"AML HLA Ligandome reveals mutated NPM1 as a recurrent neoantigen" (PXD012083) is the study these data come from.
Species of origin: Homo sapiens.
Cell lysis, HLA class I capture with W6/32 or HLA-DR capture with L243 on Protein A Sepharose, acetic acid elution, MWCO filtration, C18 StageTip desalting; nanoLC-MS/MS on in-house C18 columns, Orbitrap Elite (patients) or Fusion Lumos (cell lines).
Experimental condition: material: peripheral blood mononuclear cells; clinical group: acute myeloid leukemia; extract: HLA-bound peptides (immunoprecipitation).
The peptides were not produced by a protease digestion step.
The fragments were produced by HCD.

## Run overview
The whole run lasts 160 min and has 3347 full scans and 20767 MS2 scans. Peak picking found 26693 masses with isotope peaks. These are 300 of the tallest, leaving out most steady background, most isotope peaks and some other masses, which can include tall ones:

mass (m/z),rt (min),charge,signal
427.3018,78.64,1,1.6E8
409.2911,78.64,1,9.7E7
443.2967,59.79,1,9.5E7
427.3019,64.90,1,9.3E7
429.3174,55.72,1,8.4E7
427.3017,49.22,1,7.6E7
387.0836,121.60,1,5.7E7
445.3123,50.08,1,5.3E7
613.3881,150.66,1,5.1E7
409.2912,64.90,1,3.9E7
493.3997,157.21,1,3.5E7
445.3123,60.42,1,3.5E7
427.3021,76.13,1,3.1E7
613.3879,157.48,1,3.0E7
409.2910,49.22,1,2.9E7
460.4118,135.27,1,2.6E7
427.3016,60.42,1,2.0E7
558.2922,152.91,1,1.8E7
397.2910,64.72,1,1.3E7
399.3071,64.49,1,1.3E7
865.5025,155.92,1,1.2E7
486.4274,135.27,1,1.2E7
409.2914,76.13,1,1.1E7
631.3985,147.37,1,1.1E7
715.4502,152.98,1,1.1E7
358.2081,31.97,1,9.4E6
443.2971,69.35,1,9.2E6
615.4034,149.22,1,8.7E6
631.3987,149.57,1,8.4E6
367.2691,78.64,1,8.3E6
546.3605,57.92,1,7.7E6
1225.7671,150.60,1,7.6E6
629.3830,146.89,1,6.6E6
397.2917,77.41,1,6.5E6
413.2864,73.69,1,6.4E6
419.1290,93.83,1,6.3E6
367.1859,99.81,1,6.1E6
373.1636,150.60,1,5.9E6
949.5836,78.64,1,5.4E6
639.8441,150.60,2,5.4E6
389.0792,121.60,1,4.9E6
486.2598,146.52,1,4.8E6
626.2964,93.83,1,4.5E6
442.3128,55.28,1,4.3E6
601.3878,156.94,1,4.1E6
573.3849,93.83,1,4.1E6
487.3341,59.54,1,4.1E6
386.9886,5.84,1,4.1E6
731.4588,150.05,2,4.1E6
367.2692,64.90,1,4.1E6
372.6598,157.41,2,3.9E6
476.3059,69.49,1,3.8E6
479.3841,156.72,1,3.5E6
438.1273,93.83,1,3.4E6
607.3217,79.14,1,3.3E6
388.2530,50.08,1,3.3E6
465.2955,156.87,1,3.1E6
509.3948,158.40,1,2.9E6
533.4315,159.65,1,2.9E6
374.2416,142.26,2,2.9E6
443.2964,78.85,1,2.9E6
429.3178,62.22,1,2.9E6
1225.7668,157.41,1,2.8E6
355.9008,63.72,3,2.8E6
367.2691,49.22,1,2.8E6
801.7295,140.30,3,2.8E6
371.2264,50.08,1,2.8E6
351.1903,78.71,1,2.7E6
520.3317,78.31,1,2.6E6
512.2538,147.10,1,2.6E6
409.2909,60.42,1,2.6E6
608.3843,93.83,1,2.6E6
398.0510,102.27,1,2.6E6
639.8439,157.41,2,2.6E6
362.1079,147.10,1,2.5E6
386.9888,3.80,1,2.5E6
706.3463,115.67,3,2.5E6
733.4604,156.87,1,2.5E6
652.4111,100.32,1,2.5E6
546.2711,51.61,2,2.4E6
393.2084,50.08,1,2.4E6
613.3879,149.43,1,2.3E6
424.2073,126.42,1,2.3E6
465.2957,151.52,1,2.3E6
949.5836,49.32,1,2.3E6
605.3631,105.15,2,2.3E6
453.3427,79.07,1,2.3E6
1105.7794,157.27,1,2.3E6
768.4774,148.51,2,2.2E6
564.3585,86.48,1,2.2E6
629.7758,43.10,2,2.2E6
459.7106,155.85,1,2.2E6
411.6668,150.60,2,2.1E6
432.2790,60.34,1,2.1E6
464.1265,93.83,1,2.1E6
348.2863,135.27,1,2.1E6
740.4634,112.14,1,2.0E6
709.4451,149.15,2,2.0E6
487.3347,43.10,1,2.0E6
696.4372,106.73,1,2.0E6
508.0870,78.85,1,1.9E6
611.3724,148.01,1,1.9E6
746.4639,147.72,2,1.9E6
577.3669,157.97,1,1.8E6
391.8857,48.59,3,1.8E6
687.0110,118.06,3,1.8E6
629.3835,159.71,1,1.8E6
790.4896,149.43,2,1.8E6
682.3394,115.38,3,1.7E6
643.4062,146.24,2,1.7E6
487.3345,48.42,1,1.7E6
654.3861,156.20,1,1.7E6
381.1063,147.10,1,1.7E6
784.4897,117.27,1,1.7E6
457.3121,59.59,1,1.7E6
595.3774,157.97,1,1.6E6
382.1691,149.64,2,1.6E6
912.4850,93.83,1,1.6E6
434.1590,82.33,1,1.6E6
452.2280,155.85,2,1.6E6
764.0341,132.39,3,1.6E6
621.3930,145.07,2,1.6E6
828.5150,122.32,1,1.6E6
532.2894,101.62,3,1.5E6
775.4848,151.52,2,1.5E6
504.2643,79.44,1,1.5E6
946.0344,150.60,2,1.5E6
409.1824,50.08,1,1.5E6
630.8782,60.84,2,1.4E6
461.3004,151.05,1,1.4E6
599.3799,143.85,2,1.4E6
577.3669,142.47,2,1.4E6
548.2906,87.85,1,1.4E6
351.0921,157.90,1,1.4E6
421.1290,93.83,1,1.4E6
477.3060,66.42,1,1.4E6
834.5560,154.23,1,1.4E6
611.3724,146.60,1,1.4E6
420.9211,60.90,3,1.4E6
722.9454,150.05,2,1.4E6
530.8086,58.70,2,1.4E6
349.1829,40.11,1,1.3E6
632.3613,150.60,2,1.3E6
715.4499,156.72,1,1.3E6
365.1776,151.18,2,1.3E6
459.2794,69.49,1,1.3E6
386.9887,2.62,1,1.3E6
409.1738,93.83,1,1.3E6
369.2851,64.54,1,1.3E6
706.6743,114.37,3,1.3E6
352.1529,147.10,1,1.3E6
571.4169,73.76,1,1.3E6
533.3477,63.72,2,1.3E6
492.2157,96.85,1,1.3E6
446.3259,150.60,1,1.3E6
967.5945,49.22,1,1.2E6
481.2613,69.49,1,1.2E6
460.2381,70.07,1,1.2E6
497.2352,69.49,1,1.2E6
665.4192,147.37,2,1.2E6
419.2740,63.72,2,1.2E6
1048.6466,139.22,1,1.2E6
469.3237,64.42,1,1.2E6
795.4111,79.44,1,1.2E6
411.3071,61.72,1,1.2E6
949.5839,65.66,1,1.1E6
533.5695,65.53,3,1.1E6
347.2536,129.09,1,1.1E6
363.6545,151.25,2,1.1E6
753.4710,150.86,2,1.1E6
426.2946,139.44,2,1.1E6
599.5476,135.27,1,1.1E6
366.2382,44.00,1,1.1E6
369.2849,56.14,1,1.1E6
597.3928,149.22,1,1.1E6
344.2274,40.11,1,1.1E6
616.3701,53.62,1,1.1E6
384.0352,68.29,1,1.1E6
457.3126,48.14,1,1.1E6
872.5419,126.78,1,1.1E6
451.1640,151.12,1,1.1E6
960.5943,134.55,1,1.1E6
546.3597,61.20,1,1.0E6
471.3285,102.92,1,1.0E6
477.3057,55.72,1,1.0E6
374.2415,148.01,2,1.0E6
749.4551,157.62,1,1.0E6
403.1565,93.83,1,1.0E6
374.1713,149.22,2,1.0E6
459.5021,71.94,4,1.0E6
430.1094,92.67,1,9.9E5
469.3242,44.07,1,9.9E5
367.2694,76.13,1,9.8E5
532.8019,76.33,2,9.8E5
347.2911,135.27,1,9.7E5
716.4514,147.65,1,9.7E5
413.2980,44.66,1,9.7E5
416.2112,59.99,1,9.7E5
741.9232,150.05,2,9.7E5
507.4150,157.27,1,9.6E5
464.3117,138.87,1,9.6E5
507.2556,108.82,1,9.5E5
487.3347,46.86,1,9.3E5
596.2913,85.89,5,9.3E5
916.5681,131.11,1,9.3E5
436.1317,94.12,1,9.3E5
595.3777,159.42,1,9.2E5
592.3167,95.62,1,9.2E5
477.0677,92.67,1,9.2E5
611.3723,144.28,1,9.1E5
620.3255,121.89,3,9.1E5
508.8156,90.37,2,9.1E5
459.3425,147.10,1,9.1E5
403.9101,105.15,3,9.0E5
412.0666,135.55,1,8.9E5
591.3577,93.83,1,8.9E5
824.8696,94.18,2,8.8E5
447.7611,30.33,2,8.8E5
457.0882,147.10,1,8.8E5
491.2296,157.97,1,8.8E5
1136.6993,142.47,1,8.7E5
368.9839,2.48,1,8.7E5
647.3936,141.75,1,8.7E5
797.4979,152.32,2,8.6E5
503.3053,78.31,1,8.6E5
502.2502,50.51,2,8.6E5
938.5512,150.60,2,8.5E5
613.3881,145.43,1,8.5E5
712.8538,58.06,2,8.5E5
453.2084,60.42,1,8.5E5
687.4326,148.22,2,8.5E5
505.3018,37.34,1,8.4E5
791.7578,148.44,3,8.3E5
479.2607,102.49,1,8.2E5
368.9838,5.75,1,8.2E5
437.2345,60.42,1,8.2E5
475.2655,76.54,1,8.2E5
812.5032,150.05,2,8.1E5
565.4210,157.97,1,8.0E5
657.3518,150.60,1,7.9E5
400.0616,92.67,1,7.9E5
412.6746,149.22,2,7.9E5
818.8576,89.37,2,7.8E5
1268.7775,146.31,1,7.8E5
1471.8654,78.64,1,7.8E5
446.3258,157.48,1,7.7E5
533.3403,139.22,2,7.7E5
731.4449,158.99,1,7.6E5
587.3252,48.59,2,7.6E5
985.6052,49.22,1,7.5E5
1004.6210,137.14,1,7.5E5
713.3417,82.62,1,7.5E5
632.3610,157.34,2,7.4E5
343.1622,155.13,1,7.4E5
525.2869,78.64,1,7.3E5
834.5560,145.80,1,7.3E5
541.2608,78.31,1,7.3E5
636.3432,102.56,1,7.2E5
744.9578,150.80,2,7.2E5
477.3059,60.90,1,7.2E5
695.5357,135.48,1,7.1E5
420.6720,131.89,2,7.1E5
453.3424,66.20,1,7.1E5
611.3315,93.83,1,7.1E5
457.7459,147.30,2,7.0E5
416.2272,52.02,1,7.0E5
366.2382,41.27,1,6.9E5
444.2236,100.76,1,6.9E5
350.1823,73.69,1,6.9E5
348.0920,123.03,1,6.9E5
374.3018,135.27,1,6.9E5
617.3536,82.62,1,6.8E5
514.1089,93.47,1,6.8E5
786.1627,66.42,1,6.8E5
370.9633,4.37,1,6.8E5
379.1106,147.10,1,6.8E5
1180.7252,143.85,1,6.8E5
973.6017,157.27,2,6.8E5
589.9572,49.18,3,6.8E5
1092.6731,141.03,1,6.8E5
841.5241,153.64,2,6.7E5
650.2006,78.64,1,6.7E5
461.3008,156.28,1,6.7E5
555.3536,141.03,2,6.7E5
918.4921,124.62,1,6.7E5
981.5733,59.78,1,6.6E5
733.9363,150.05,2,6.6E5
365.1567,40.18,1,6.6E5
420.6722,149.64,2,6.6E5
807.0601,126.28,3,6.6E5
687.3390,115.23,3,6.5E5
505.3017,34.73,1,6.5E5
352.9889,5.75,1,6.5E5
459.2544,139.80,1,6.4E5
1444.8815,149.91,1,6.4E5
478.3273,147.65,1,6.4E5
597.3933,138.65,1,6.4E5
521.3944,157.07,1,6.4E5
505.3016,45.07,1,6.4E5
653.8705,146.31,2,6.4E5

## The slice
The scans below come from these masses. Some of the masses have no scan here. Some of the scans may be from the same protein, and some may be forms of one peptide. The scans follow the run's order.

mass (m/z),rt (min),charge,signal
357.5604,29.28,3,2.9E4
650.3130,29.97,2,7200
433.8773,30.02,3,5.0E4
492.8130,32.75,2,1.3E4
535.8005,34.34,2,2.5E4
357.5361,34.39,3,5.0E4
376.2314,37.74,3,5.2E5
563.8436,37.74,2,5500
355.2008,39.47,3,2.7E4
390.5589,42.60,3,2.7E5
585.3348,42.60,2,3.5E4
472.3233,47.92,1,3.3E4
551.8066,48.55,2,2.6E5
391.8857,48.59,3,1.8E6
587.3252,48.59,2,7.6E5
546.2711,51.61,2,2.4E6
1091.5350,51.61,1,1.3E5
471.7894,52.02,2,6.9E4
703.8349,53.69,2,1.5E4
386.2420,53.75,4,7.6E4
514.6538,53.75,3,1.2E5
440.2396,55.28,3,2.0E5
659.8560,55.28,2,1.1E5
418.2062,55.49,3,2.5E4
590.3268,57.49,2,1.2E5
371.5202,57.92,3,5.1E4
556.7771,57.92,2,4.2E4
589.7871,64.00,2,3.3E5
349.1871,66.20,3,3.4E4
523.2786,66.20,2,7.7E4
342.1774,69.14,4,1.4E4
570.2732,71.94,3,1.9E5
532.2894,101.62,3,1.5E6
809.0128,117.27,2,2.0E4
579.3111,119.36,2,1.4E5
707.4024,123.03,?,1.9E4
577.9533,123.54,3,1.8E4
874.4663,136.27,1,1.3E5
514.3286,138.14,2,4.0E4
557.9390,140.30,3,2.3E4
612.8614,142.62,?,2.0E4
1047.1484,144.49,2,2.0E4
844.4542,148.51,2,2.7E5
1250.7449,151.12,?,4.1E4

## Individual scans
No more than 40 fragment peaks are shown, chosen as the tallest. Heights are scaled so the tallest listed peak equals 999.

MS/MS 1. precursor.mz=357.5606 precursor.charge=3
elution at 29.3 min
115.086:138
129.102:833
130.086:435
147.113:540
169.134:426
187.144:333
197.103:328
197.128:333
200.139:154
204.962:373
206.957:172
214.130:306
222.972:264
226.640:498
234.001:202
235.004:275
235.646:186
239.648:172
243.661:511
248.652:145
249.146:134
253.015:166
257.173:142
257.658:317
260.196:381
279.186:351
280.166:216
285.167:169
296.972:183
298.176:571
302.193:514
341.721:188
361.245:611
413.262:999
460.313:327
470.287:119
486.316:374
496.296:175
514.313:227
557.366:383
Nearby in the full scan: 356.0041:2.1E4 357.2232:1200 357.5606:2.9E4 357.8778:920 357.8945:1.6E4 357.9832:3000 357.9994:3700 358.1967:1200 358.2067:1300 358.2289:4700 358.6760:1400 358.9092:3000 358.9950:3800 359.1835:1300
Ions assigned: 147.113: y_1 +K; 260.196: y_2 +L; 361.245: y_3 +T; 460.313: y_4 +V; 557.366: y_5 +P; 279.186: y_5^2; 214.130: b_2 +GR; 285.167: b_3 +A; 413.262: b_4 +K; 514.313: b_5 +T; 257.658: b_5^2; 129.102: y_1-H2O; 130.086: y_1-NH3; 197.103: b_2-NH3; 496.296: b_5-H2O; 248.652: b_5-H2O^2; 249.146: b_5-NH3^2; 257.173: a_3; 486.316: a_5; 169.134: internal-PV-CO; 197.128: internal-PV; 200.139: internal-AK; 280.166: internal-TPV-H2O; 298.176: internal-TPV
Proposed sequence: GRAKTPVTLK
Posterior probability: 0.99
Also possible: -

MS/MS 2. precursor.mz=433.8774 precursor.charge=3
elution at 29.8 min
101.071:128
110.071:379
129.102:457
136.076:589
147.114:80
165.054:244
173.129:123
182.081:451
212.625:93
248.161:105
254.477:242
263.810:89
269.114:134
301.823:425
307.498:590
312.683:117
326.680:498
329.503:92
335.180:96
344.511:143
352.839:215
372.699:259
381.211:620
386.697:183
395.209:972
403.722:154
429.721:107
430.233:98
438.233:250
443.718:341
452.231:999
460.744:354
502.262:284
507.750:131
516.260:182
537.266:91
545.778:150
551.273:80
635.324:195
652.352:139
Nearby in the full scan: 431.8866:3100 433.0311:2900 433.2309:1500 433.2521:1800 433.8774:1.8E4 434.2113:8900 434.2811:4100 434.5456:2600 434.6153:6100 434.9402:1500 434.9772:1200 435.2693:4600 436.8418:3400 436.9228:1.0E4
Ions assigned: 182.081: y_1 +Y; 269.114: y_2 +S; 212.625: b_3^2 +(-17.03)-QRR; 652.352: b_5 +VE; 326.680: b_5^2; 395.209: b_6^2 +H; 452.231: b_7^2 +N; 516.260: b_8^2 +Q; 635.324: b_5-NH3; 386.697: b_6-NH3^2; 443.718: b_7-NH3^2; 507.750: b_8-NH3^2; 101.071: immonium Q; 110.071: immonium H; 136.076: immonium Y
Proposed sequence: (-17.03)-QRRVEHNQSY
Posterior probability: 0.99
Also possible: -

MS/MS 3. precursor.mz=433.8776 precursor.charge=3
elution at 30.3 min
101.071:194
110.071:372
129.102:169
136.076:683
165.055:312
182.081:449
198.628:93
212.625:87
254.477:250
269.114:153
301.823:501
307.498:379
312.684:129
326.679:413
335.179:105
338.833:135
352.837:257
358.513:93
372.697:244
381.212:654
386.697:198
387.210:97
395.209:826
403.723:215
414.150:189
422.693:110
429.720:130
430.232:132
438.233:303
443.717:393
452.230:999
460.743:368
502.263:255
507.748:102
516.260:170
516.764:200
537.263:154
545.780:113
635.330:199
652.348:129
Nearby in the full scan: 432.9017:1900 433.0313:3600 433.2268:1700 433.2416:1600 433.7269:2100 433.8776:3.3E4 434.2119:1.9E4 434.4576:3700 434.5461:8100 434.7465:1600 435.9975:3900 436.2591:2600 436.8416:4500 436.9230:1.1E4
Same precursor as scan 2. Recurring here: scan 2's b_3^2, b_5, b_5^2, b_6^2, b_7^2, b_8^2, y_1 and y_2.
Ions assigned: 182.081: y_1 +Y; 269.114: y_2 +S; 212.625: b_3^2 +(-17.03)-QRR; 652.348: b_5 +VE; 326.679: b_5^2; 395.209: b_6^2 +H; 452.230: b_7^2 +N; 516.260: b_8^2 +Q; 635.330: b_5-NH3; 386.697: b_6-NH3^2; 443.717: b_7-NH3^2; 507.748: b_8-NH3^2; 101.071: immonium Q; 110.071: immonium H; 136.076: immonium Y; 516.764: b_8^2 M+1
Proposed sequence: (-17.03)-QRRVEHNQSY
Posterior probability: 0.99
Also possible: -

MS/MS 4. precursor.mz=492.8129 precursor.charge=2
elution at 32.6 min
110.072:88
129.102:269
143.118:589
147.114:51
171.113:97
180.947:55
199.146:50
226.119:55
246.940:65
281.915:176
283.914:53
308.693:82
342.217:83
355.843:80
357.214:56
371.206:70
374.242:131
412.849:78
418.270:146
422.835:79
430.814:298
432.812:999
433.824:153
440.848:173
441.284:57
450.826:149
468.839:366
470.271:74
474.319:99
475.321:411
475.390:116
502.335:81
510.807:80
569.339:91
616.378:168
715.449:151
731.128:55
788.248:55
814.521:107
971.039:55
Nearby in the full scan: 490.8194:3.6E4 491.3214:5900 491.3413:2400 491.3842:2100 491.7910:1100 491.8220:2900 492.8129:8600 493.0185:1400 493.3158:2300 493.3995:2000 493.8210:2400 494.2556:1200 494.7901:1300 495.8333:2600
Ions assigned: 147.114: y_1 +K; 374.242: y_3 +QV; 502.335: y_4 +K; 616.378: y_5 +N; 308.693: y_5^2; 715.449: y_6 +V; 814.521: y_7 +V; 171.113: b_2 +GI; 129.102: y_1-H2O; 357.214: y_3-NH3; 143.118: a_2; 342.217: internal-VNK; 371.206: internal-NKQ; 441.284: internal-VVNK; 470.271: internal-VNKQ
Proposed sequence: GIVVNKQVK
Posterior probability: 0.99
Also possible: -

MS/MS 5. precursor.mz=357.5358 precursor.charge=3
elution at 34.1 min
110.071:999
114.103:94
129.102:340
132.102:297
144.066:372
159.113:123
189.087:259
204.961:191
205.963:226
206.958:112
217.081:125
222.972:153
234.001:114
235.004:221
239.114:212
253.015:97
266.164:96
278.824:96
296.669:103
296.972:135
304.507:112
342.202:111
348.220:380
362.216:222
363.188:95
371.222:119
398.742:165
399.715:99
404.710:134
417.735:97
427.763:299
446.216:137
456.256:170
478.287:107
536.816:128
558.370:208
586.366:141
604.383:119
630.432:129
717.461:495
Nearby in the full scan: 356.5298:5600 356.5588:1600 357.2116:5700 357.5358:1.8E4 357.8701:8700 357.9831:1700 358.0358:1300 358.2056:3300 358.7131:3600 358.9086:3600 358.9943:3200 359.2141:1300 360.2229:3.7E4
Ions assigned: 132.102: y_1 +L; 630.432: y_5; 717.461: y_6 +S; 427.763: y_7^2 +H; 478.287: y_8^2 +T; 217.081: b_2 +DT; 363.188: b_6^2; 404.710: b_7-H2O^2; 189.087: a_2; 110.071: immonium H
Proposed sequence: DTHSKRTLL
Posterior probability: 0.99
Also possible: -

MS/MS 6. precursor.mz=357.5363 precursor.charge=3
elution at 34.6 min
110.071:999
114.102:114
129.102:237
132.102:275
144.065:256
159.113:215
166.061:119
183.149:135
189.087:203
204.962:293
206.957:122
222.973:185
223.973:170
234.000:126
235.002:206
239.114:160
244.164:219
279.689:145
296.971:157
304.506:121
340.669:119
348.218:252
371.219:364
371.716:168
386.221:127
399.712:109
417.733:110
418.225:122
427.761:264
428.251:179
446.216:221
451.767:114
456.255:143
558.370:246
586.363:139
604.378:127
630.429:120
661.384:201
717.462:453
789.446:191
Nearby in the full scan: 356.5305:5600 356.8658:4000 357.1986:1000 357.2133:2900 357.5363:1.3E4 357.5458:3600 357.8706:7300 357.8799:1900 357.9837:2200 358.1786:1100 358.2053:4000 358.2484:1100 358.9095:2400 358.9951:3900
Same precursor as scan 5. The peaks in common include scan 5's y_1, y_5, y_6 and y_7^2.
Ions assigned: 132.102: y_1 +L; 630.429: y_5; 717.462: y_6 +S; 427.761: y_7^2 +H; 189.087: a_2; 110.071: immonium H
Proposed sequence: DTHSKRTLL
Posterior probability: 0.99
Also possible: -

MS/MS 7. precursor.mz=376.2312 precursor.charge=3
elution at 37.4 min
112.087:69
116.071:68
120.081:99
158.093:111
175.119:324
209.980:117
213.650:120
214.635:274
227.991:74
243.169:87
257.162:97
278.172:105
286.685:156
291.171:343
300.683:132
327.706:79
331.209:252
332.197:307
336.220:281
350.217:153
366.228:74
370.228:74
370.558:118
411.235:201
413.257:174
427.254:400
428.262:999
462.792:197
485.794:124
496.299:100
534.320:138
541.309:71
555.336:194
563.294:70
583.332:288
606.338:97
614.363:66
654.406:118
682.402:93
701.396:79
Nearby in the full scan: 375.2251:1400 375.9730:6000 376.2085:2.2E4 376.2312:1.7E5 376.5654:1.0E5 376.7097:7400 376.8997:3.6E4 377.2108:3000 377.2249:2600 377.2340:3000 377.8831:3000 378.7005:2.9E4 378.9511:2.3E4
Ions assigned: 175.119: y_1 +R; 331.209: y_3 +GV; 428.262: y_4 +P; 214.635: y_4^2; 614.363: y_6 +SV; 701.396: y_7 +S; 485.794: y_9^2 +LR; 213.650: b_3^2 +RLR; 300.683: b_5^2 +SS; 350.217: b_6^2 +V; 427.254: b_8^2 +PG; 158.093: y_1-NH3; 411.235: y_4-NH3; 496.299: b_4-NH3; 583.332: b_5-NH3; 682.402: b_6-NH3; 370.228: precursor-H2O^3; 370.558: precursor-NH3^3; 112.087: immonium R-NH3
Proposed sequence: RLRSSVPGVR
Posterior probability: 0.99
Also possible: -

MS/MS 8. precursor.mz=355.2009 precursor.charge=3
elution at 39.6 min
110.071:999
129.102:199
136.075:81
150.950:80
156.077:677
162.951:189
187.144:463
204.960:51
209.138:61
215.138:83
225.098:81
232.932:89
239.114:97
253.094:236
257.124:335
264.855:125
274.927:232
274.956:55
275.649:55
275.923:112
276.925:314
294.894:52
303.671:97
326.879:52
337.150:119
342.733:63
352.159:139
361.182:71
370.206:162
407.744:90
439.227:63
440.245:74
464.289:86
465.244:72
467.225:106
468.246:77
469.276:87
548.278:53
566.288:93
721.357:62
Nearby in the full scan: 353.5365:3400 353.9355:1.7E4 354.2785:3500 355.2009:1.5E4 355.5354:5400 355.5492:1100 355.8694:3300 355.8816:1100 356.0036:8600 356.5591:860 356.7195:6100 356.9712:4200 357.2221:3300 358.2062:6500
Ions assigned: 156.077: y_1 +H; 257.124: y_2 +T; 370.206: y_3 +L; 469.276: y_4 +V; 303.671: y_5^2 +H; 721.357: y_6 +D; 361.182: y_6^2; 468.246: y_8^2 +TL; 239.114: y_2-H2O; 440.245: b_4-H2O; 187.144: internal-TL-CO; 215.138: internal-TL; 225.098: internal-DH-CO; 253.094: internal-DH; 352.159: internal-DHV; 465.244: internal-LDHV; 467.225: internal-TLDH; 110.071: immonium H
Proposed sequence: KTLDHVLTH
Posterior probability: 0.99
Also possible: -

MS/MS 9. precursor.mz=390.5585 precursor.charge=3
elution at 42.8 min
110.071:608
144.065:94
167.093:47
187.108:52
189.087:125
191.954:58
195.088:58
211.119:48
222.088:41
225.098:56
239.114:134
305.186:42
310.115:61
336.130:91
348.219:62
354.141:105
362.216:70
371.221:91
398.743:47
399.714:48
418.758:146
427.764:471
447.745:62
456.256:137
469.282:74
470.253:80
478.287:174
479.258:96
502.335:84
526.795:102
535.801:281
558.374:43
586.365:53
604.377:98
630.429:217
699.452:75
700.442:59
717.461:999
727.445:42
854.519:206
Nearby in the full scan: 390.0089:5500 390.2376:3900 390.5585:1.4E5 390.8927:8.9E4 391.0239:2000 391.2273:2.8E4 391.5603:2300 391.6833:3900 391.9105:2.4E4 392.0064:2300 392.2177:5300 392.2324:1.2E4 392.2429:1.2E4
Relative to scan 6, the neutral mass is about 99.07 Da heavier. The peaks in common include scan 6's y_5, y_6 and y_7^2.
Ions assigned: 502.335: y_4; 630.429: y_5 +K; 717.461: y_6 +S; 854.519: y_7 +H; 427.764: y_7^2; 478.287: y_8^2 +T; 535.801: y_9^2 +D; 699.452: y_6-H2O; 418.758: y_7-H2O^2; 469.282: y_8-H2O^2; 526.795: y_9-H2O^2; 187.108: a_2; 211.119: internal-TH-CO; 225.098: internal-HS; 239.114: internal-TH; 336.130: internal-DTH-H2O; 354.141: internal-DTH; 110.071: immonium H
Proposed sequence: VDTHSKRTLL
Posterior probability: 0.99
Also possible: -

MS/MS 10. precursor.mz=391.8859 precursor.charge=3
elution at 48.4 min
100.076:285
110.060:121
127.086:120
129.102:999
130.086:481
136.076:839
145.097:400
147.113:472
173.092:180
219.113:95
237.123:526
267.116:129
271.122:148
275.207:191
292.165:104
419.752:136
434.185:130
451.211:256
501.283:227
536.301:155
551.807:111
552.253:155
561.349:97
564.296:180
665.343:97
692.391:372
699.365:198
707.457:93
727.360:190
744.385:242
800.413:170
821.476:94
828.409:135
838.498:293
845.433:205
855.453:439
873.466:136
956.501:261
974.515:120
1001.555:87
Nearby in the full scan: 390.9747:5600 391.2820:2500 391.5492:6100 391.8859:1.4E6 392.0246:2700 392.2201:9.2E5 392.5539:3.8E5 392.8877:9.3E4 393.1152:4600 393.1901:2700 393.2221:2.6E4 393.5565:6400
Ions assigned: 147.113: y_1 +K; 275.207: y_2 +K; 707.457: y_5 +RIY; 838.498: y_6 +M; 419.752: y_6^2; 1001.555: y_7 +Y; 501.283: y_7^2; 551.807: y_8^2 +T; 173.092: b_2 +AT; 129.102: y_1-H2O; 130.086: y_1-NH3; 821.476: y_6-NH3; 145.097: a_2; 451.211: internal-YMR; 561.349: internal-RIYK; 564.296: internal-YMRI; 136.076: immonium Y
Proposed sequence: ATYMRIYKK
Posterior probability: 0.99
Also possible: -

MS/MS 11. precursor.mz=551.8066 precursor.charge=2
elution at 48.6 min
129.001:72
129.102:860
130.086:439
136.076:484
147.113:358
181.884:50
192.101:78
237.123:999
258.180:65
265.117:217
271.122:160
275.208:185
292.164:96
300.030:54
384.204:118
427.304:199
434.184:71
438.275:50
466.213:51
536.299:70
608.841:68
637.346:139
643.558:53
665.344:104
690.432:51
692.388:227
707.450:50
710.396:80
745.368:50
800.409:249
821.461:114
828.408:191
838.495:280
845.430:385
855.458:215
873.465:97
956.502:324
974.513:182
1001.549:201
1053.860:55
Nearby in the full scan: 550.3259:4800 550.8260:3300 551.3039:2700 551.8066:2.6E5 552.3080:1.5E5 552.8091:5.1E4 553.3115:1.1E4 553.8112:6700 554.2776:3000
Against scan 10, the neutral mass is about 71.04 Da lighter. Recurring here: that scan's y_1, y_2, y_5, y_6 and y_7.
Ions assigned: 147.113: y_1 +K; 275.208: y_2 +K; 438.275: y_3 +Y; 707.450: y_5 +RI; 838.495: y_6 +M; 1001.549: y_7 +Y; 265.117: b_2 +TY; 665.344: b_5 +MRI; 828.408: b_6 +Y; 956.502: b_7 +K; 129.102: y_1-H2O; 130.086: y_1-NH3; 258.180: y_2-NH3; 690.432: y_5-NH3; 821.461: y_6-NH3; 237.123: a_2; 637.346: a_5; 800.409: a_6; 292.164: internal-YK; 136.076: immonium Y
Proposed sequence: TYMRIYKK
Posterior probability: 0.99
Also possible: -

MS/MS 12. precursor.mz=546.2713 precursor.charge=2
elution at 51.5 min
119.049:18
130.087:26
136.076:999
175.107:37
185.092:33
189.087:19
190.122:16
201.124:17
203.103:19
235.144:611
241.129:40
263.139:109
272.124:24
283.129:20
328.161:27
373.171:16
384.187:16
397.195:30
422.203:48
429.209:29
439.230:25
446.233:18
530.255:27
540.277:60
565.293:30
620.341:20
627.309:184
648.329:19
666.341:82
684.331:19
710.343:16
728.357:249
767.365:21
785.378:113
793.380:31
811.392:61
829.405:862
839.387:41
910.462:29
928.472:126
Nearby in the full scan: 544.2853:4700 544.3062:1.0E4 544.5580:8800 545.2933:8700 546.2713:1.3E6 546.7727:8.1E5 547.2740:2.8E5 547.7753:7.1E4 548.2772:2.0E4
Ions assigned: 283.129: y_2 +TY; 439.230: y_3 +R; 540.277: y_4 +T; 627.309: y_5 +S; 728.357: y_6 +T; 829.405: y_7 +T; 928.472: y_8 +V; 263.139: b_2 +YV; 910.462: b_8; 422.203: y_3-NH3; 710.343: y_6-H2O; 811.392: y_7-H2O; 235.144: a_2; 175.107: internal-TT-CO; 185.092: internal-TT-H2O; 189.087: internal-TS; 201.124: internal-VT; 203.103: internal-TT; 446.233: internal-TSTR; 136.076: immonium Y
Proposed sequence: YVTTSTRTY
Posterior probability: 0.99
Also possible: -

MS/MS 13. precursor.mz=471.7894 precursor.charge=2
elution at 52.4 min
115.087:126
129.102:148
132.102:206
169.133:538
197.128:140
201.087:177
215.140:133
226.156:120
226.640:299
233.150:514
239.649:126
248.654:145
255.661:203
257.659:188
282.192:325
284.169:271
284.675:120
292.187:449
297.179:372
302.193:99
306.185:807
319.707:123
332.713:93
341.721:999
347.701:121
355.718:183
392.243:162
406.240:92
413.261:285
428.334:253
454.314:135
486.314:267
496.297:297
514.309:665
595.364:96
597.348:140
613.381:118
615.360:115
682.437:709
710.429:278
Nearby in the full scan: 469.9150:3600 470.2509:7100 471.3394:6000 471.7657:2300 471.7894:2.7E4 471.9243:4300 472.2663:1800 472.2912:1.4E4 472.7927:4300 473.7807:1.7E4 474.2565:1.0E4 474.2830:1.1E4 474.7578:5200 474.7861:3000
Relative to scan 1, the neutral mass is about 128.10 Da lighter. Shared peaks include that scan's b_4, b_5 and b_5^2. Shifted by that mass: that scan's y_2 to 132.102 (y_1 here), y_3 to 233.150 (y_2 here).
Ions assigned: 132.102: y_1 +L; 233.150: y_2 +T; 413.261: b_4; 514.309: b_5 +T; 257.659: b_5^2; 306.185: b_6^2 +P; 710.429: b_7 +V; 355.718: b_7^2; 406.240: b_8^2 +T; 215.140: y_2-H2O; 496.297: b_5-H2O; 248.654: b_5-H2O^2; 297.179: b_6-H2O^2; 486.314: a_5; 682.437: a_7
Proposed sequence: GRAKTPVTL
Posterior probability: 0.99
Also possible: -

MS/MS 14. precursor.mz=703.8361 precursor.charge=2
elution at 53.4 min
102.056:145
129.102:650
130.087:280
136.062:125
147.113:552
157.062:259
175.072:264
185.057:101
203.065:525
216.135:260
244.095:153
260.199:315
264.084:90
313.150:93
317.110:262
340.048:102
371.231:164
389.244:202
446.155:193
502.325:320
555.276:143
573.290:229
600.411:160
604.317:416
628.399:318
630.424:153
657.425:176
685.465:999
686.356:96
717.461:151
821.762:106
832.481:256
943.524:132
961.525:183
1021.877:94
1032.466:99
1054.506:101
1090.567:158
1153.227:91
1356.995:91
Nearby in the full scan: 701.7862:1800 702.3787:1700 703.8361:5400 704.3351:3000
Ions assigned: 147.113: y_1 +K; 260.199: y_2 +L; 389.244: y_3 +E; 502.325: y_4 +I; 630.424: y_5 +K; 717.461: y_6 +S; 832.481: y_7 +D; 961.525: y_8 +E; 1090.567: y_9 +E; 203.065: b_2 +SD; 317.110: b_3 +N; 446.155: b_4 +E; 129.102: y_1-H2O; 130.087: y_1-NH3; 371.231: y_3-H2O; 943.524: y_8-H2O; 185.057: b_2-H2O; 175.072: a_2; 216.135: internal-SK; 244.095: internal-NE; 102.056: immonium E
Proposed sequence: SDNEEDSKIELK
Posterior probability: 0.99
Also possible: -

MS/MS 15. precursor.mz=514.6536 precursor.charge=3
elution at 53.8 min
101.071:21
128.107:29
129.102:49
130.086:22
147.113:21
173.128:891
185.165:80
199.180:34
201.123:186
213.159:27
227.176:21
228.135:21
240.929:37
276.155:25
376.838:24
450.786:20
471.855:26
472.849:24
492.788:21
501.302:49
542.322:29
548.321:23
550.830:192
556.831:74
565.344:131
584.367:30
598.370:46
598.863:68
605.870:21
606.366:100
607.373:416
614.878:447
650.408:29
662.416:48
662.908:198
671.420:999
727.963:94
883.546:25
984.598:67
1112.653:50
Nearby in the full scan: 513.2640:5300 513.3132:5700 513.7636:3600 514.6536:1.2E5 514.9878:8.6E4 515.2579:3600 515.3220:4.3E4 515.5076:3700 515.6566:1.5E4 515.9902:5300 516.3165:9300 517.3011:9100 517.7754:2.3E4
Ions assigned: 147.113: y_1 +K; 276.155: y_2 +E; 450.786: y_7^2; 565.344: y_9^2 +QT; 614.878: y_10^2 +V; 671.420: y_11^2 +L; 727.963: y_12^2 +L; 201.123: b_2 +SL; 129.102: y_1-H2O; 130.086: y_1-NH3; 598.370: y_5-H2O; 883.546: y_7-NH3; 984.598: y_8-NH3; 1112.653: y_9-NH3; 556.831: y_9-NH3^2; 605.870: y_10-H2O^2; 606.366: y_10-NH3^2; 662.416: y_11-H2O^2; 662.908: y_11-NH3^2; 173.128: a_2; 185.165: internal-LV-CO; 199.180: internal-LL-CO; 213.159: internal-LV; 227.176: internal-LL; 228.135: internal-VQ; 101.071: immonium Q
Proposed sequence: SLLVQTKRRALEK
Posterior probability: 0.99
Also possible: -

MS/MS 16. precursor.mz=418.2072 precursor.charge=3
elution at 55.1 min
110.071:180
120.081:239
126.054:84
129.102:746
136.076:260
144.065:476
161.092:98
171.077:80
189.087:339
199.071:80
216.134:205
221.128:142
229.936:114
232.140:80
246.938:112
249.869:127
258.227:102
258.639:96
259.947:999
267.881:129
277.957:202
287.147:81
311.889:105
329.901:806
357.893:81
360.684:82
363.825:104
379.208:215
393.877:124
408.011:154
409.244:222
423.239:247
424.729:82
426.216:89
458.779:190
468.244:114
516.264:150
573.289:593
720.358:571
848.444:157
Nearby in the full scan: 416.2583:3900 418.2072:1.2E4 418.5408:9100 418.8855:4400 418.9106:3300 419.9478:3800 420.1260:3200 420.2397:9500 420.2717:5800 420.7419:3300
Ions assigned: 379.208: y_3 +GRF; 516.264: y_4 +H; 258.639: y_4^2; 573.289: y_5 +G; 287.147: y_5^2; 720.358: y_6 +F; 360.684: y_6^2; 848.444: y_7 +K; 424.729: y_7^2; 468.244: y_8^2 +S; 199.071: b_2-H2O; 189.087: a_2; 110.071: immonium H; 120.081: immonium F
Proposed sequence: DTTSKFGHGRF
Posterior probability: 0.99
Also possible: -

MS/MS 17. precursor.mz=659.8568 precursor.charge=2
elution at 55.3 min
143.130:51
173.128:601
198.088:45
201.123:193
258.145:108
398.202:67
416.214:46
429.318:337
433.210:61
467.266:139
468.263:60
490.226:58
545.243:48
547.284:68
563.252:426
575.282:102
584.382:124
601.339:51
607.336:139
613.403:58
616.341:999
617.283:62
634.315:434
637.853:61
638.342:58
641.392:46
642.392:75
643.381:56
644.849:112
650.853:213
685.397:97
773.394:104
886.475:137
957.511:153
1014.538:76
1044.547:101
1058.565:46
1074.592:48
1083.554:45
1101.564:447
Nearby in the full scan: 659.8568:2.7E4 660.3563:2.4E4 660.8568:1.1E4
Ions assigned: 634.315: y_6; 616.341: y_12^2; 201.123: b_2 +SL; 258.145: b_3 +G; 416.214: b_5 +SA; 685.397: b_7 +LR; 607.336: b_12^2; 617.283: y_6-NH3; 773.394: y_7-NH3; 886.475: y_8-NH3; 957.511: y_9-NH3; 1044.547: y_10-NH3; 1101.564: y_11-NH3; 398.202: b_5-H2O; 173.128: a_2; 650.853: precursor-H2O^2
Proposed sequence: SLGSALRPSTSRS
Posterior probability: 0.99
Also possible: -

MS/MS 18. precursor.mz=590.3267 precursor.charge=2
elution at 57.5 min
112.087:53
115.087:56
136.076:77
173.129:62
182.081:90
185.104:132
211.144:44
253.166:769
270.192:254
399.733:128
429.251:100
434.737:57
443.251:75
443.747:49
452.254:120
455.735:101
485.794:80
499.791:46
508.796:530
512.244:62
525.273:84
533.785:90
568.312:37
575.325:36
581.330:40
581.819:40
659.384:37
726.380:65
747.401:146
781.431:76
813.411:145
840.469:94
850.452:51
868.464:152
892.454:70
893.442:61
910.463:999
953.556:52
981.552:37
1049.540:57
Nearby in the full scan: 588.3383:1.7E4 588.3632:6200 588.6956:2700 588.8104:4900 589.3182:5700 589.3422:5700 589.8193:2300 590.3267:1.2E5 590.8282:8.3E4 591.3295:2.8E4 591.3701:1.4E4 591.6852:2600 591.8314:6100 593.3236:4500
Ions assigned: 182.081: y_1 +Y; 726.380: y_6; 813.411: y_7 +S; 910.463: y_8 +P; 455.735: y_8^2; 533.785: y_9^2 +R; 270.192: b_2 +LR; 399.733: b_7^2; 443.251: b_8^2 +S; 499.791: b_9^2 +L; 892.454: y_8-H2O; 893.442: y_8-NH3; 1049.540: y_9-NH3; 525.273: y_9-NH3^2; 253.166: b_2-NH3; 781.431: b_7-NH3; 868.464: b_8-NH3; 434.737: b_8-NH3^2; 981.552: b_9-NH3; 581.819: precursor-NH3^2; 112.087: immonium R-NH3; 136.076: immonium Y
Proposed sequence: LRPSTSRSLY
Posterior probability: 0.99
Also possible: -

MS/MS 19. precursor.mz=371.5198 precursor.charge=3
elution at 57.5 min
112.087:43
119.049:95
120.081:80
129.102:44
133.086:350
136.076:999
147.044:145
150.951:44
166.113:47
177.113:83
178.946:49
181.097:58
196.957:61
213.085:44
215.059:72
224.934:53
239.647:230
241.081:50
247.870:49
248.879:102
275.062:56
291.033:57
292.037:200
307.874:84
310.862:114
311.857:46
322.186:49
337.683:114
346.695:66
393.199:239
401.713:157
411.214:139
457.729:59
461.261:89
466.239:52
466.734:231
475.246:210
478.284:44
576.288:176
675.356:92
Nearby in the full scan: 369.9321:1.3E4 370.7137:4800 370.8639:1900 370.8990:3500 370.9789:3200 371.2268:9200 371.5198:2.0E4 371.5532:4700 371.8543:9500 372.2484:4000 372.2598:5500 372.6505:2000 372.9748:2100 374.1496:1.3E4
Ions assigned: 322.186: y_2 +RF; 478.284: y_3 +R; 239.647: y_3^2; 346.695: y_5^2 +VD; 411.214: y_6^2 +E; 475.246: y_7^2 +Q; 461.261: y_3-NH3; 576.288: y_4-NH3; 675.356: y_5-NH3; 466.239: y_7-H2O^2; 466.734: y_7-NH3^2; 112.087: immonium R-NH3; 120.081: immonium F; 136.076: immonium Y
Proposed sequence: YQEVDRRF
Posterior probability: 0.99
Also possible: -

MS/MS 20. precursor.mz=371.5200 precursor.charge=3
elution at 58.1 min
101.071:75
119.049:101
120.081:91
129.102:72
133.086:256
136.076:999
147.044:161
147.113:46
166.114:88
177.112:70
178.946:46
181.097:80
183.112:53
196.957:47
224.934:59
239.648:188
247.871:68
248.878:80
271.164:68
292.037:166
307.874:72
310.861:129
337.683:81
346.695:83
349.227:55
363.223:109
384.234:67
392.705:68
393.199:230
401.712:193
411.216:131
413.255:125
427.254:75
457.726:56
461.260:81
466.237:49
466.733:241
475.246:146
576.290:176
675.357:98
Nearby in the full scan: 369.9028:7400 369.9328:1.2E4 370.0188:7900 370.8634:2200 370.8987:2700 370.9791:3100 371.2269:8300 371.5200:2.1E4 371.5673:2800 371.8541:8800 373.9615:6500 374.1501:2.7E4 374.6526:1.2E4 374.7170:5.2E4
The same precursor as scan 19. The peaks in common include that scan's y_3^2, y_5^2, y_6^2 and y_7^2.
Ions assigned: 239.648: y_3^2 +RRF; 346.695: y_5^2 +VD; 411.216: y_6^2 +E; 475.246: y_7^2 +Q; 461.260: y_3-NH3; 576.290: y_4-NH3; 675.357: y_5-NH3; 466.237: y_7-H2O^2; 466.733: y_7-NH3^2; 101.071: immonium Q; 120.081: immonium F; 136.076: immonium Y
Proposed sequence: YQEVDRRF
Posterior probability: 0.99
Also possible: -

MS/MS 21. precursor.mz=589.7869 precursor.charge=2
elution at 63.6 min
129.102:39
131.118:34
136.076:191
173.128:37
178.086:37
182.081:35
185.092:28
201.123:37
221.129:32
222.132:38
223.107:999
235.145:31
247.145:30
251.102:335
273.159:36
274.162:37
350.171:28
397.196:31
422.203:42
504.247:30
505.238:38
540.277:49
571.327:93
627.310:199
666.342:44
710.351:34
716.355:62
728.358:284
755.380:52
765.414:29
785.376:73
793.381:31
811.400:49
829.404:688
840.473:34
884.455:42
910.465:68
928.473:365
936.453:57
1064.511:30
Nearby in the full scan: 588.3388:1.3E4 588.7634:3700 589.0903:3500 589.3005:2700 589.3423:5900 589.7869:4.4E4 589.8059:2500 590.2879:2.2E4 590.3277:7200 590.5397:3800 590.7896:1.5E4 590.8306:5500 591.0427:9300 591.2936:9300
Compared with scan 12, this peptide measures about 87.03 Da heavier. Recurring here: that scan's y_4, y_5, y_6, y_7 and y_8. Moved by the same mass: that scan's b_2 to 350.171 (b_3 here).
Ions assigned: 182.081: y_1 +Y; 540.277: y_4 +TRT; 627.310: y_5 +S; 728.358: y_6 +T; 829.404: y_7 +T; 928.473: y_8 +V; 251.102: b_2 +SY; 350.171: b_3 +V; 422.203: y_3-NH3; 710.351: y_6-H2O; 811.400: y_7-H2O; 910.465: y_8-H2O; 223.107: a_2; 173.128: internal-VT-CO; 201.123: internal-VT; 136.076: immonium Y
Proposed sequence: SYVTTSTRTY
Posterior probability: 0.99
Also possible: -

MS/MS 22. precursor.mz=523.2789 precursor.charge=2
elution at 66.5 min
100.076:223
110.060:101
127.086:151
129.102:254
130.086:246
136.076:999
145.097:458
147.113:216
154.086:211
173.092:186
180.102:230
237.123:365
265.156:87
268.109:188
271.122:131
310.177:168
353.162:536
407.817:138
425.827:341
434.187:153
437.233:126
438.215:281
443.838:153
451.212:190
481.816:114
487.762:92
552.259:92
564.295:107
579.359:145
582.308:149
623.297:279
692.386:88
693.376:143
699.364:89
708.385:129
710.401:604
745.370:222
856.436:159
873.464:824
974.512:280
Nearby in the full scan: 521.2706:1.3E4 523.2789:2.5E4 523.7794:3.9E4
Against scan 10, the neutral mass is about 128.09 Da lighter. Recurring here: that scan's b_2 and y_1. Shifted by that mass, divided by the ion's charge: scan 10's y_5 to 579.359 (y_4 here), y_6 to 710.401 (y_5 here), y_7 to 873.464 (y_6 here), y_7^2 to 437.233 (y_6^2 here), y_8^2 to 487.762 (y_7^2 here).
Ions assigned: 147.113: y_1 +K; 310.177: y_2 +Y; 579.359: y_4 +RI; 710.401: y_5 +M; 873.464: y_6 +Y; 437.233: y_6^2; 974.512: y_7 +T; 487.762: y_7^2; 173.092: b_2 +AT; 623.297: b_5 +YMR; 129.102: y_1-H2O; 130.086: y_1-NH3; 693.376: y_5-NH3; 856.436: y_6-NH3; 145.097: a_2; 451.212: internal-YMR; 552.259: internal-TYMR; 564.295: internal-YMRI; 136.076: immonium Y
Proposed sequence: ATYMRIYK
Posterior probability: 0.99
Also possible: -

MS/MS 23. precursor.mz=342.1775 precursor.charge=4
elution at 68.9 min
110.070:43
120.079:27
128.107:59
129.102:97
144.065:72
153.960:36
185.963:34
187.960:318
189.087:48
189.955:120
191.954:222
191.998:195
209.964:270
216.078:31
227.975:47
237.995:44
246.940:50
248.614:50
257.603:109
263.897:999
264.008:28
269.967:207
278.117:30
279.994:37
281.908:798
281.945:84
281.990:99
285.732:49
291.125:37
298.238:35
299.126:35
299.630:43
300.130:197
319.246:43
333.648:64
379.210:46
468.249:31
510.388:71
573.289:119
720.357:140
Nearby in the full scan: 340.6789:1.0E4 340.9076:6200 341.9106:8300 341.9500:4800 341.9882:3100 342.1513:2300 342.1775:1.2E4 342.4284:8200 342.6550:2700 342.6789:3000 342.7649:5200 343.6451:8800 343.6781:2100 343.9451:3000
Relative to scan 16, the neutral mass is about 113.08 Da heavier. Shared peaks include scan 16's y_3, y_5, y_6 and y_8^2.
Ions assigned: 379.210: y_3 +GRF; 573.289: y_5 +GH; 720.357: y_6 +F; 468.249: y_8^2 +SK; 110.070: immonium H; 120.079: immonium F
Proposed sequence: IDTTSKFGHGRF
Posterior probability: 0.90
Also possible: -

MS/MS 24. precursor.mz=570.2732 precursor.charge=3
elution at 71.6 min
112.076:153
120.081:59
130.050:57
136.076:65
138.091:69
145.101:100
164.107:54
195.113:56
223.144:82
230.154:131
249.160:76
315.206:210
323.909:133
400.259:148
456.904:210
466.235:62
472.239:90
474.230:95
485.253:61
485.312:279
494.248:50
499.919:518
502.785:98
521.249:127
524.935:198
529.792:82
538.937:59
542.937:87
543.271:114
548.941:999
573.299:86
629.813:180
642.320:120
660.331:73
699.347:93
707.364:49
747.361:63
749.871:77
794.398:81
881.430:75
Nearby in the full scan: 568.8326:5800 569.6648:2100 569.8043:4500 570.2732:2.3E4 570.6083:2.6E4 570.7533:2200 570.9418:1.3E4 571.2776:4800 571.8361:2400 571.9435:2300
Ions assigned: 130.050: b_1 +(+42.01)-S; 474.230: b_4 +TRS; 573.299: b_5 +V; 660.331: b_6 +S; 747.361: b_7 +S; 642.320: b_6-H2O; 548.941: precursor-CH4SO^3; 120.081: immonium F; 136.076: immonium Y
Proposed sequence: (+42.01)-STRSVSSSSYRRM(+15.99)F
Posterior probability: 0.90
Also possible: -

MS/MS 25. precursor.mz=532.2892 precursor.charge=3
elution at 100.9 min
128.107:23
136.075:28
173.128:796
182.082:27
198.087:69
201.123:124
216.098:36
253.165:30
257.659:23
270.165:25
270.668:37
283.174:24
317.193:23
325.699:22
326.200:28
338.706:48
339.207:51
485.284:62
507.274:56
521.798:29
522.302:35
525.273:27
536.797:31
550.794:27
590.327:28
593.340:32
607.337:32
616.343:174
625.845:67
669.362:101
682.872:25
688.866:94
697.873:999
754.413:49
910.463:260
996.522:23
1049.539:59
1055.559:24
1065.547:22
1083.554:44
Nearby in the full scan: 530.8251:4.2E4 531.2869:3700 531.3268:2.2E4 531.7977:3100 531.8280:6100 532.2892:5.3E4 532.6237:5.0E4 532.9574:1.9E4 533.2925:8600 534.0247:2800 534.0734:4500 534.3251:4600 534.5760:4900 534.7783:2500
Compared with scan 17, the neutral mass is about 276.15 Da heavier. Shared peaks include scan 17's b_2 and b_12^2. Moved by the same mass, divided by the ion's charge: scan 17's y_6 to 910.463 (y_8 here), y_12^2 to 754.413 (y_14^2 here).
Ions assigned: 182.082: y_1 +Y; 910.463: y_8; 590.327: y_10^2 +LR; 625.845: y_11^2 +A; 669.362: y_12^2 +S; 697.873: y_13^2 +G; 754.413: y_14^2 +L; 201.123: b_2 +SL; 607.337: b_12^2; 1049.539: y_9-NH3; 525.273: y_9-NH3^2; 688.866: y_13-H2O^2; 173.128: a_2; 198.087: internal-GSA-H2O; 216.098: internal-GSA; 136.075: immonium Y
Proposed sequence: SLGSALRPSTSRSLY
Posterior probability: 0.99
Also possible: -

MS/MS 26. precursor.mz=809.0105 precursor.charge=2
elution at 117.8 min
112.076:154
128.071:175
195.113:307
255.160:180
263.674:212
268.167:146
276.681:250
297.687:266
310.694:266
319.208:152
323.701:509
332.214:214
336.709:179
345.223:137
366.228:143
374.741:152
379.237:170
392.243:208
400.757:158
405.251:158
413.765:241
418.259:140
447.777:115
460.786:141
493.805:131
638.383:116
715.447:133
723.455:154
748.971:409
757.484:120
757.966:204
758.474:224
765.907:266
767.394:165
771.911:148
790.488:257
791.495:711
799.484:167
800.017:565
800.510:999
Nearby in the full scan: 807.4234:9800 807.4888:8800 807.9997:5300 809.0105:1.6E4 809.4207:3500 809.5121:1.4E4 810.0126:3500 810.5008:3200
Ions assigned: no assignments
Proposed sequence: no peptide assigned

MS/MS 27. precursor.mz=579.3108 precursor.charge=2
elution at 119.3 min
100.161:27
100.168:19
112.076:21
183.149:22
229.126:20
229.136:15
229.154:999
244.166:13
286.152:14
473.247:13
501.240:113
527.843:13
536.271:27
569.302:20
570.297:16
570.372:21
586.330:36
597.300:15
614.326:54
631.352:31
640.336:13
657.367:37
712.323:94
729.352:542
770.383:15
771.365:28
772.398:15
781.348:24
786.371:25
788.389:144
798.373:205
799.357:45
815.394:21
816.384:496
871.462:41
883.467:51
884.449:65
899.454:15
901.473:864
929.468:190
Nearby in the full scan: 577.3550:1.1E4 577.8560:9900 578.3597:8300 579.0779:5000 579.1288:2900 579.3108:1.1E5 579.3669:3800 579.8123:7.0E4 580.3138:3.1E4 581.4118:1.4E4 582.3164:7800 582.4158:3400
Ions assigned: 229.154: y_2 +PL; 286.152: b_2 +RE; 501.240: b_4 +TN; 614.326: b_5 +L; 729.352: b_6 +D; 816.384: b_7 +S; 929.468: b_8 +L; 597.300: b_5-NH3; 712.323: b_6-NH3; 798.373: b_7-H2O; 799.357: b_7-NH3; 473.247: a_4; 586.330: a_5; 788.389: a_7; 901.473: a_8
Proposed sequence: RETNLDSLPL
Posterior probability: 0.99
Also possible: -

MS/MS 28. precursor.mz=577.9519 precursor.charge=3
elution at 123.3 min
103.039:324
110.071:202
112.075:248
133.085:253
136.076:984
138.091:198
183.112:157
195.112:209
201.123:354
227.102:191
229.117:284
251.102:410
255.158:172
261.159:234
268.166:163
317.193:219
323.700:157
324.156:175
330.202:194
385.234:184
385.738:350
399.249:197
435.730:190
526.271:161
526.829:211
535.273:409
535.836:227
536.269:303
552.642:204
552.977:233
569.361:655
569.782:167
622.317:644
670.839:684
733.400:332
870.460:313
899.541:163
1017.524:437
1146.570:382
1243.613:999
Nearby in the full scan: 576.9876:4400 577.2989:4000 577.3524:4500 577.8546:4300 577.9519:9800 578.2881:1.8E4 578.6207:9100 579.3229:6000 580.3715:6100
Ions assigned: 733.400: y_6; 870.460: y_7 +H; 435.730: y_7^2; 1017.524: y_8 +F; 1146.570: y_9 +E; 1243.613: y_10 +P; 622.317: y_10^2; 670.839: y_11^2 +P; 229.117: b_2 +ID; 201.123: a_2; 195.112: internal-PP; 227.102: internal-PE; 324.156: internal-PPE; 110.071: immonium H; 136.076: immonium Y
Proposed sequence: IDYPPEFHQRPGYL
Posterior probability: 0.99
Also possible: -

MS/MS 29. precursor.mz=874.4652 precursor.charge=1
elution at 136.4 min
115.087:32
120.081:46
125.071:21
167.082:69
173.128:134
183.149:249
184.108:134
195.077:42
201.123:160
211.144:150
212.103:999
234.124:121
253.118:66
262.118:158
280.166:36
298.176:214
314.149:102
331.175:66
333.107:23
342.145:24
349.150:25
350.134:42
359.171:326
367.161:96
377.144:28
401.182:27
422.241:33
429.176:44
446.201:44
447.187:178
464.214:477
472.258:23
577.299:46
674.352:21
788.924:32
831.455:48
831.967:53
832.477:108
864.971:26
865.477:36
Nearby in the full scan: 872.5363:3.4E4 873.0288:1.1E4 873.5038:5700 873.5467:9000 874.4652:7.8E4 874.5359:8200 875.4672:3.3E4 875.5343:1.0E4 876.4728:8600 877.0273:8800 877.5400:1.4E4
Ions assigned: 253.118: y_2 +FS; 367.161: y_3 +N; 464.214: y_4 +P; 577.299: y_5 +L; 674.352: y_6 +P; 201.123: b_2 +SL; 298.176: b_3 +P; 349.150: y_3-H2O; 446.201: y_4-H2O; 447.187: y_4-NH3; 173.128: a_2; 359.171: internal-PNF; 422.241: internal-PLPN; 472.258: internal-LPNF; 120.081: immonium F
Proposed sequence: SLPLPNFS
Posterior probability: 0.95
Also possible: -

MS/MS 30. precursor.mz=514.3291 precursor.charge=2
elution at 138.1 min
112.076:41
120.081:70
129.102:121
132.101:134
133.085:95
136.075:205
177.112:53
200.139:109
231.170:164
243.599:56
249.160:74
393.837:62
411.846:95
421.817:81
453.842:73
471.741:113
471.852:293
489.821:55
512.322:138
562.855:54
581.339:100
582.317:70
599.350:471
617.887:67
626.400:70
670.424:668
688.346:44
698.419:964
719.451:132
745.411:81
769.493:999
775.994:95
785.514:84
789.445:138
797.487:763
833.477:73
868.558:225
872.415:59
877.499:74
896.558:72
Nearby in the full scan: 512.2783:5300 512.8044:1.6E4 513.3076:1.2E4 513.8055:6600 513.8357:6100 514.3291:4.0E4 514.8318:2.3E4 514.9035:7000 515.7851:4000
Ions assigned: 132.101: y_1 +L; 231.170: y_2 +V; 512.322: b_4; 599.350: b_5 +S; 698.419: b_6 +V; 797.487: b_7 +V; 896.558: b_8 +V; 581.339: b_5-H2O; 670.424: a_6; 769.493: a_7; 868.558: a_8
Proposed sequence: RLLESVVVL
Posterior probability: 0.70
Also possible: RSLLEVVVL 0.25

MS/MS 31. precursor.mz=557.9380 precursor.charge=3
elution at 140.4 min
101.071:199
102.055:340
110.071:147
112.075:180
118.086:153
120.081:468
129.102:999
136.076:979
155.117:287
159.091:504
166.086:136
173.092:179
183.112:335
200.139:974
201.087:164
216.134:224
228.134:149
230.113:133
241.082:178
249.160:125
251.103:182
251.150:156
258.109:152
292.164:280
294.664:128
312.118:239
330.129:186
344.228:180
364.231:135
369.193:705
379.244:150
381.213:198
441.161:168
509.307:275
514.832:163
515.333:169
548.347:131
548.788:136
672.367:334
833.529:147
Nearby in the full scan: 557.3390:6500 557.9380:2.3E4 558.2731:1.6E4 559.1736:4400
Ions assigned: 166.086: y_1 +F; 381.213: y_3 +SK; 509.307: y_4 +K; 672.367: y_5 +Y; 228.134: b_2 +NL; 200.139: a_2; 312.118: internal-EAE-H2O; 330.129: internal-EAE; 344.228: internal-KSK; 101.071: immonium Q; 102.055: immonium E; 120.081: immonium F; 136.076: immonium Y; 159.091: immonium W
Proposed sequence: NLQEAEEWYKSKF
Posterior probability: 0.90
Also possible: -

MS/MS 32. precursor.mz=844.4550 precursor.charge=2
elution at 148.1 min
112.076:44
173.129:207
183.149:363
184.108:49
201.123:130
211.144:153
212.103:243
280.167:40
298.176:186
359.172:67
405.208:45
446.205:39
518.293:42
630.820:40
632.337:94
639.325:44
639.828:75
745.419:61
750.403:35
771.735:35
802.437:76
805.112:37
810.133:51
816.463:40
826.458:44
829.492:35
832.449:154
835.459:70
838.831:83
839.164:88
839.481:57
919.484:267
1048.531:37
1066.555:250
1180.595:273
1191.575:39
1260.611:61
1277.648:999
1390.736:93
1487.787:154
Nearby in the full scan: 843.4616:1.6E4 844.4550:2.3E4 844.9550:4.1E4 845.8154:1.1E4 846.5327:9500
Relative to scan 29, the neutral mass is about 813.44 Da heavier. Shared peaks include that scan's b_2 and b_3. Moved by the same mass: scan 29's y_2 to 1066.555 (y_9 here), y_3 to 1180.595 (y_10 here), y_4 to 1277.648 (y_11 here), y_5 to 1390.736 (y_12 here), y_6 to 1487.787 (y_13 here).
Ions assigned: 405.208: y_3 +RET; 518.293: y_4 +L; 632.337: y_5 +N; 745.419: y_6 +L; 832.449: y_7 +S; 919.484: y_8 +S; 1066.555: y_9 +F; 1180.595: y_10 +N; 1277.648: y_11 +P; 639.325: y_11^2; 1390.736: y_12 +L; 1487.787: y_13 +P; 201.123: b_2 +SL; 298.176: b_3 +P; 1260.611: y_11-NH3; 630.820: y_11-NH3^2; 280.167: b_3-H2O; 173.129: a_2; 183.149: internal-LP-CO; 184.108: internal-PN-CO; 211.144: internal-LP; 212.103: internal-PN; 359.172: internal-PNF; 446.205: internal-PNFS
Proposed sequence: SLPLPNFSSLNLRET
Posterior probability: 0.99
Also possible: -

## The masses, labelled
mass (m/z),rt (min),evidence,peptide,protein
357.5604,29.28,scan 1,GRAKTPVTLK,TMPO
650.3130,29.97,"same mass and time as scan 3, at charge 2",(-17.03)-QRRVEHNQSY,TMPO
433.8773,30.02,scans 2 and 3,(-17.03)-QRRVEHNQSY,TMPO
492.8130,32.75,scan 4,GIVVNKQVK,RPL21
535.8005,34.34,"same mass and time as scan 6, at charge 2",DTHSKRTLL,VIM
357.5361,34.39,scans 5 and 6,DTHSKRTLL,VIM
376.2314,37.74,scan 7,RLRSSVPGVR,VIM
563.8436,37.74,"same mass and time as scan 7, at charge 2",RLRSSVPGVR,VIM
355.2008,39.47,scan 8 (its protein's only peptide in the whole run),KTLDHVLTH,TBCD (rests on one peptide)
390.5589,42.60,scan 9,VDTHSKRTLL,VIM
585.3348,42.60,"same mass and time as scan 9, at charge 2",VDTHSKRTLL,VIM
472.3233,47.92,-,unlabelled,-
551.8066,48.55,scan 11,TYMRIYKK,RPL21
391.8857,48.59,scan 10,ATYMRIYKK,RPL21
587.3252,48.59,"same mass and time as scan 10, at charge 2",ATYMRIYKK,RPL21
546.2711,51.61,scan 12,YVTTSTRTY,VIM
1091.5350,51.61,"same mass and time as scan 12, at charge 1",YVTTSTRTY,VIM
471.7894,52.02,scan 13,GRAKTPVTL,TMPO
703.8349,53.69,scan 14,SDNEEDSKIELK,TMPO
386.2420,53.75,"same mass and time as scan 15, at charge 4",SLLVQTKRRALEK,RPL3
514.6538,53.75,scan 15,SLLVQTKRRALEK,RPL3
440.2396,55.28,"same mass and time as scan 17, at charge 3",SLGSALRPSTSRS,VIM
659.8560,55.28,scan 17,SLGSALRPSTSRS,VIM
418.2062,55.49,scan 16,DTTSKFGHGRF,RPL3 (or a close relative)
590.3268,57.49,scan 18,LRPSTSRSLY,VIM
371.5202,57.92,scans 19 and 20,YQEVDRRF,YTHDC1
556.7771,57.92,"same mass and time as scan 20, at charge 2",YQEVDRRF,YTHDC1
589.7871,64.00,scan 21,SYVTTSTRTY,VIM
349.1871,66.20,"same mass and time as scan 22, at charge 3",ATYMRIYK,RPL21
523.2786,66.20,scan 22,ATYMRIYK,RPL21
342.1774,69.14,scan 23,IDTTSKFGHGRF,RPL3 (or a close relative)
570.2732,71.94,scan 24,(+42.01)-STRSVSSSSYRRM(+15.99)F,VIM
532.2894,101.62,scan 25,SLGSALRPSTSRSLY,VIM
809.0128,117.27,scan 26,unlabelled,-
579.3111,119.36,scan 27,RETNLDSLPL,VIM
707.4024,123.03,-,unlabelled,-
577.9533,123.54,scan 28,IDYPPEFHQRPGYL,YTHDC1
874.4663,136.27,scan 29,SLPLPNFS,VIM
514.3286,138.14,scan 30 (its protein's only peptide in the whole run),RLLESVVVL (uncertain),"TMEM164, if the peptide is right (rests on one peptide)"
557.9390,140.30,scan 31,NLQEAEEWYKSKF,VIM
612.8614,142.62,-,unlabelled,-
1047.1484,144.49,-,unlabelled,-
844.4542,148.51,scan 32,SLPLPNFSSLNLRET,VIM
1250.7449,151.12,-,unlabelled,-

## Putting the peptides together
- Scans 1, 2, 3, 13 and 14: 4 peptides of Lamina-associated polypeptide 2, isoforms beta/gamma (TMPO, P42167). These scans cover residues 184-195 and 204-223 of its 454 residues.
- Scans 4, 10, 11 and 22: 4 peptides of Large ribosomal subunit protein eL21 (RPL21, P46778). These scans cover residues 28-36 and 73-81 of its 160 residues.
- Scans 5, 6, 7, 9, 12, 17, 18, 21, 24, 25, 27, 29, 31 and 32: 13 peptides of Vimentin (VIM, P08670). These scans cover residues 2-15, 29-53, 69-78, 283-295 and 412-443 of its 466 residues.
- Scans 15, 16 and 23: 3 peptides of Large ribosomal subunit protein uL3 (RPL3, P39023). These scans cover residues 350-362 and 368-379 of its 403 residues. 2 of the peptides could also come from a close relative.
- Scans 19, 20 and 28: 2 peptides of YTH domain-containing protein 1 (YTHDC1, Q96MU7). These scans cover residues 551-564 and 569-576 of its 727 residues.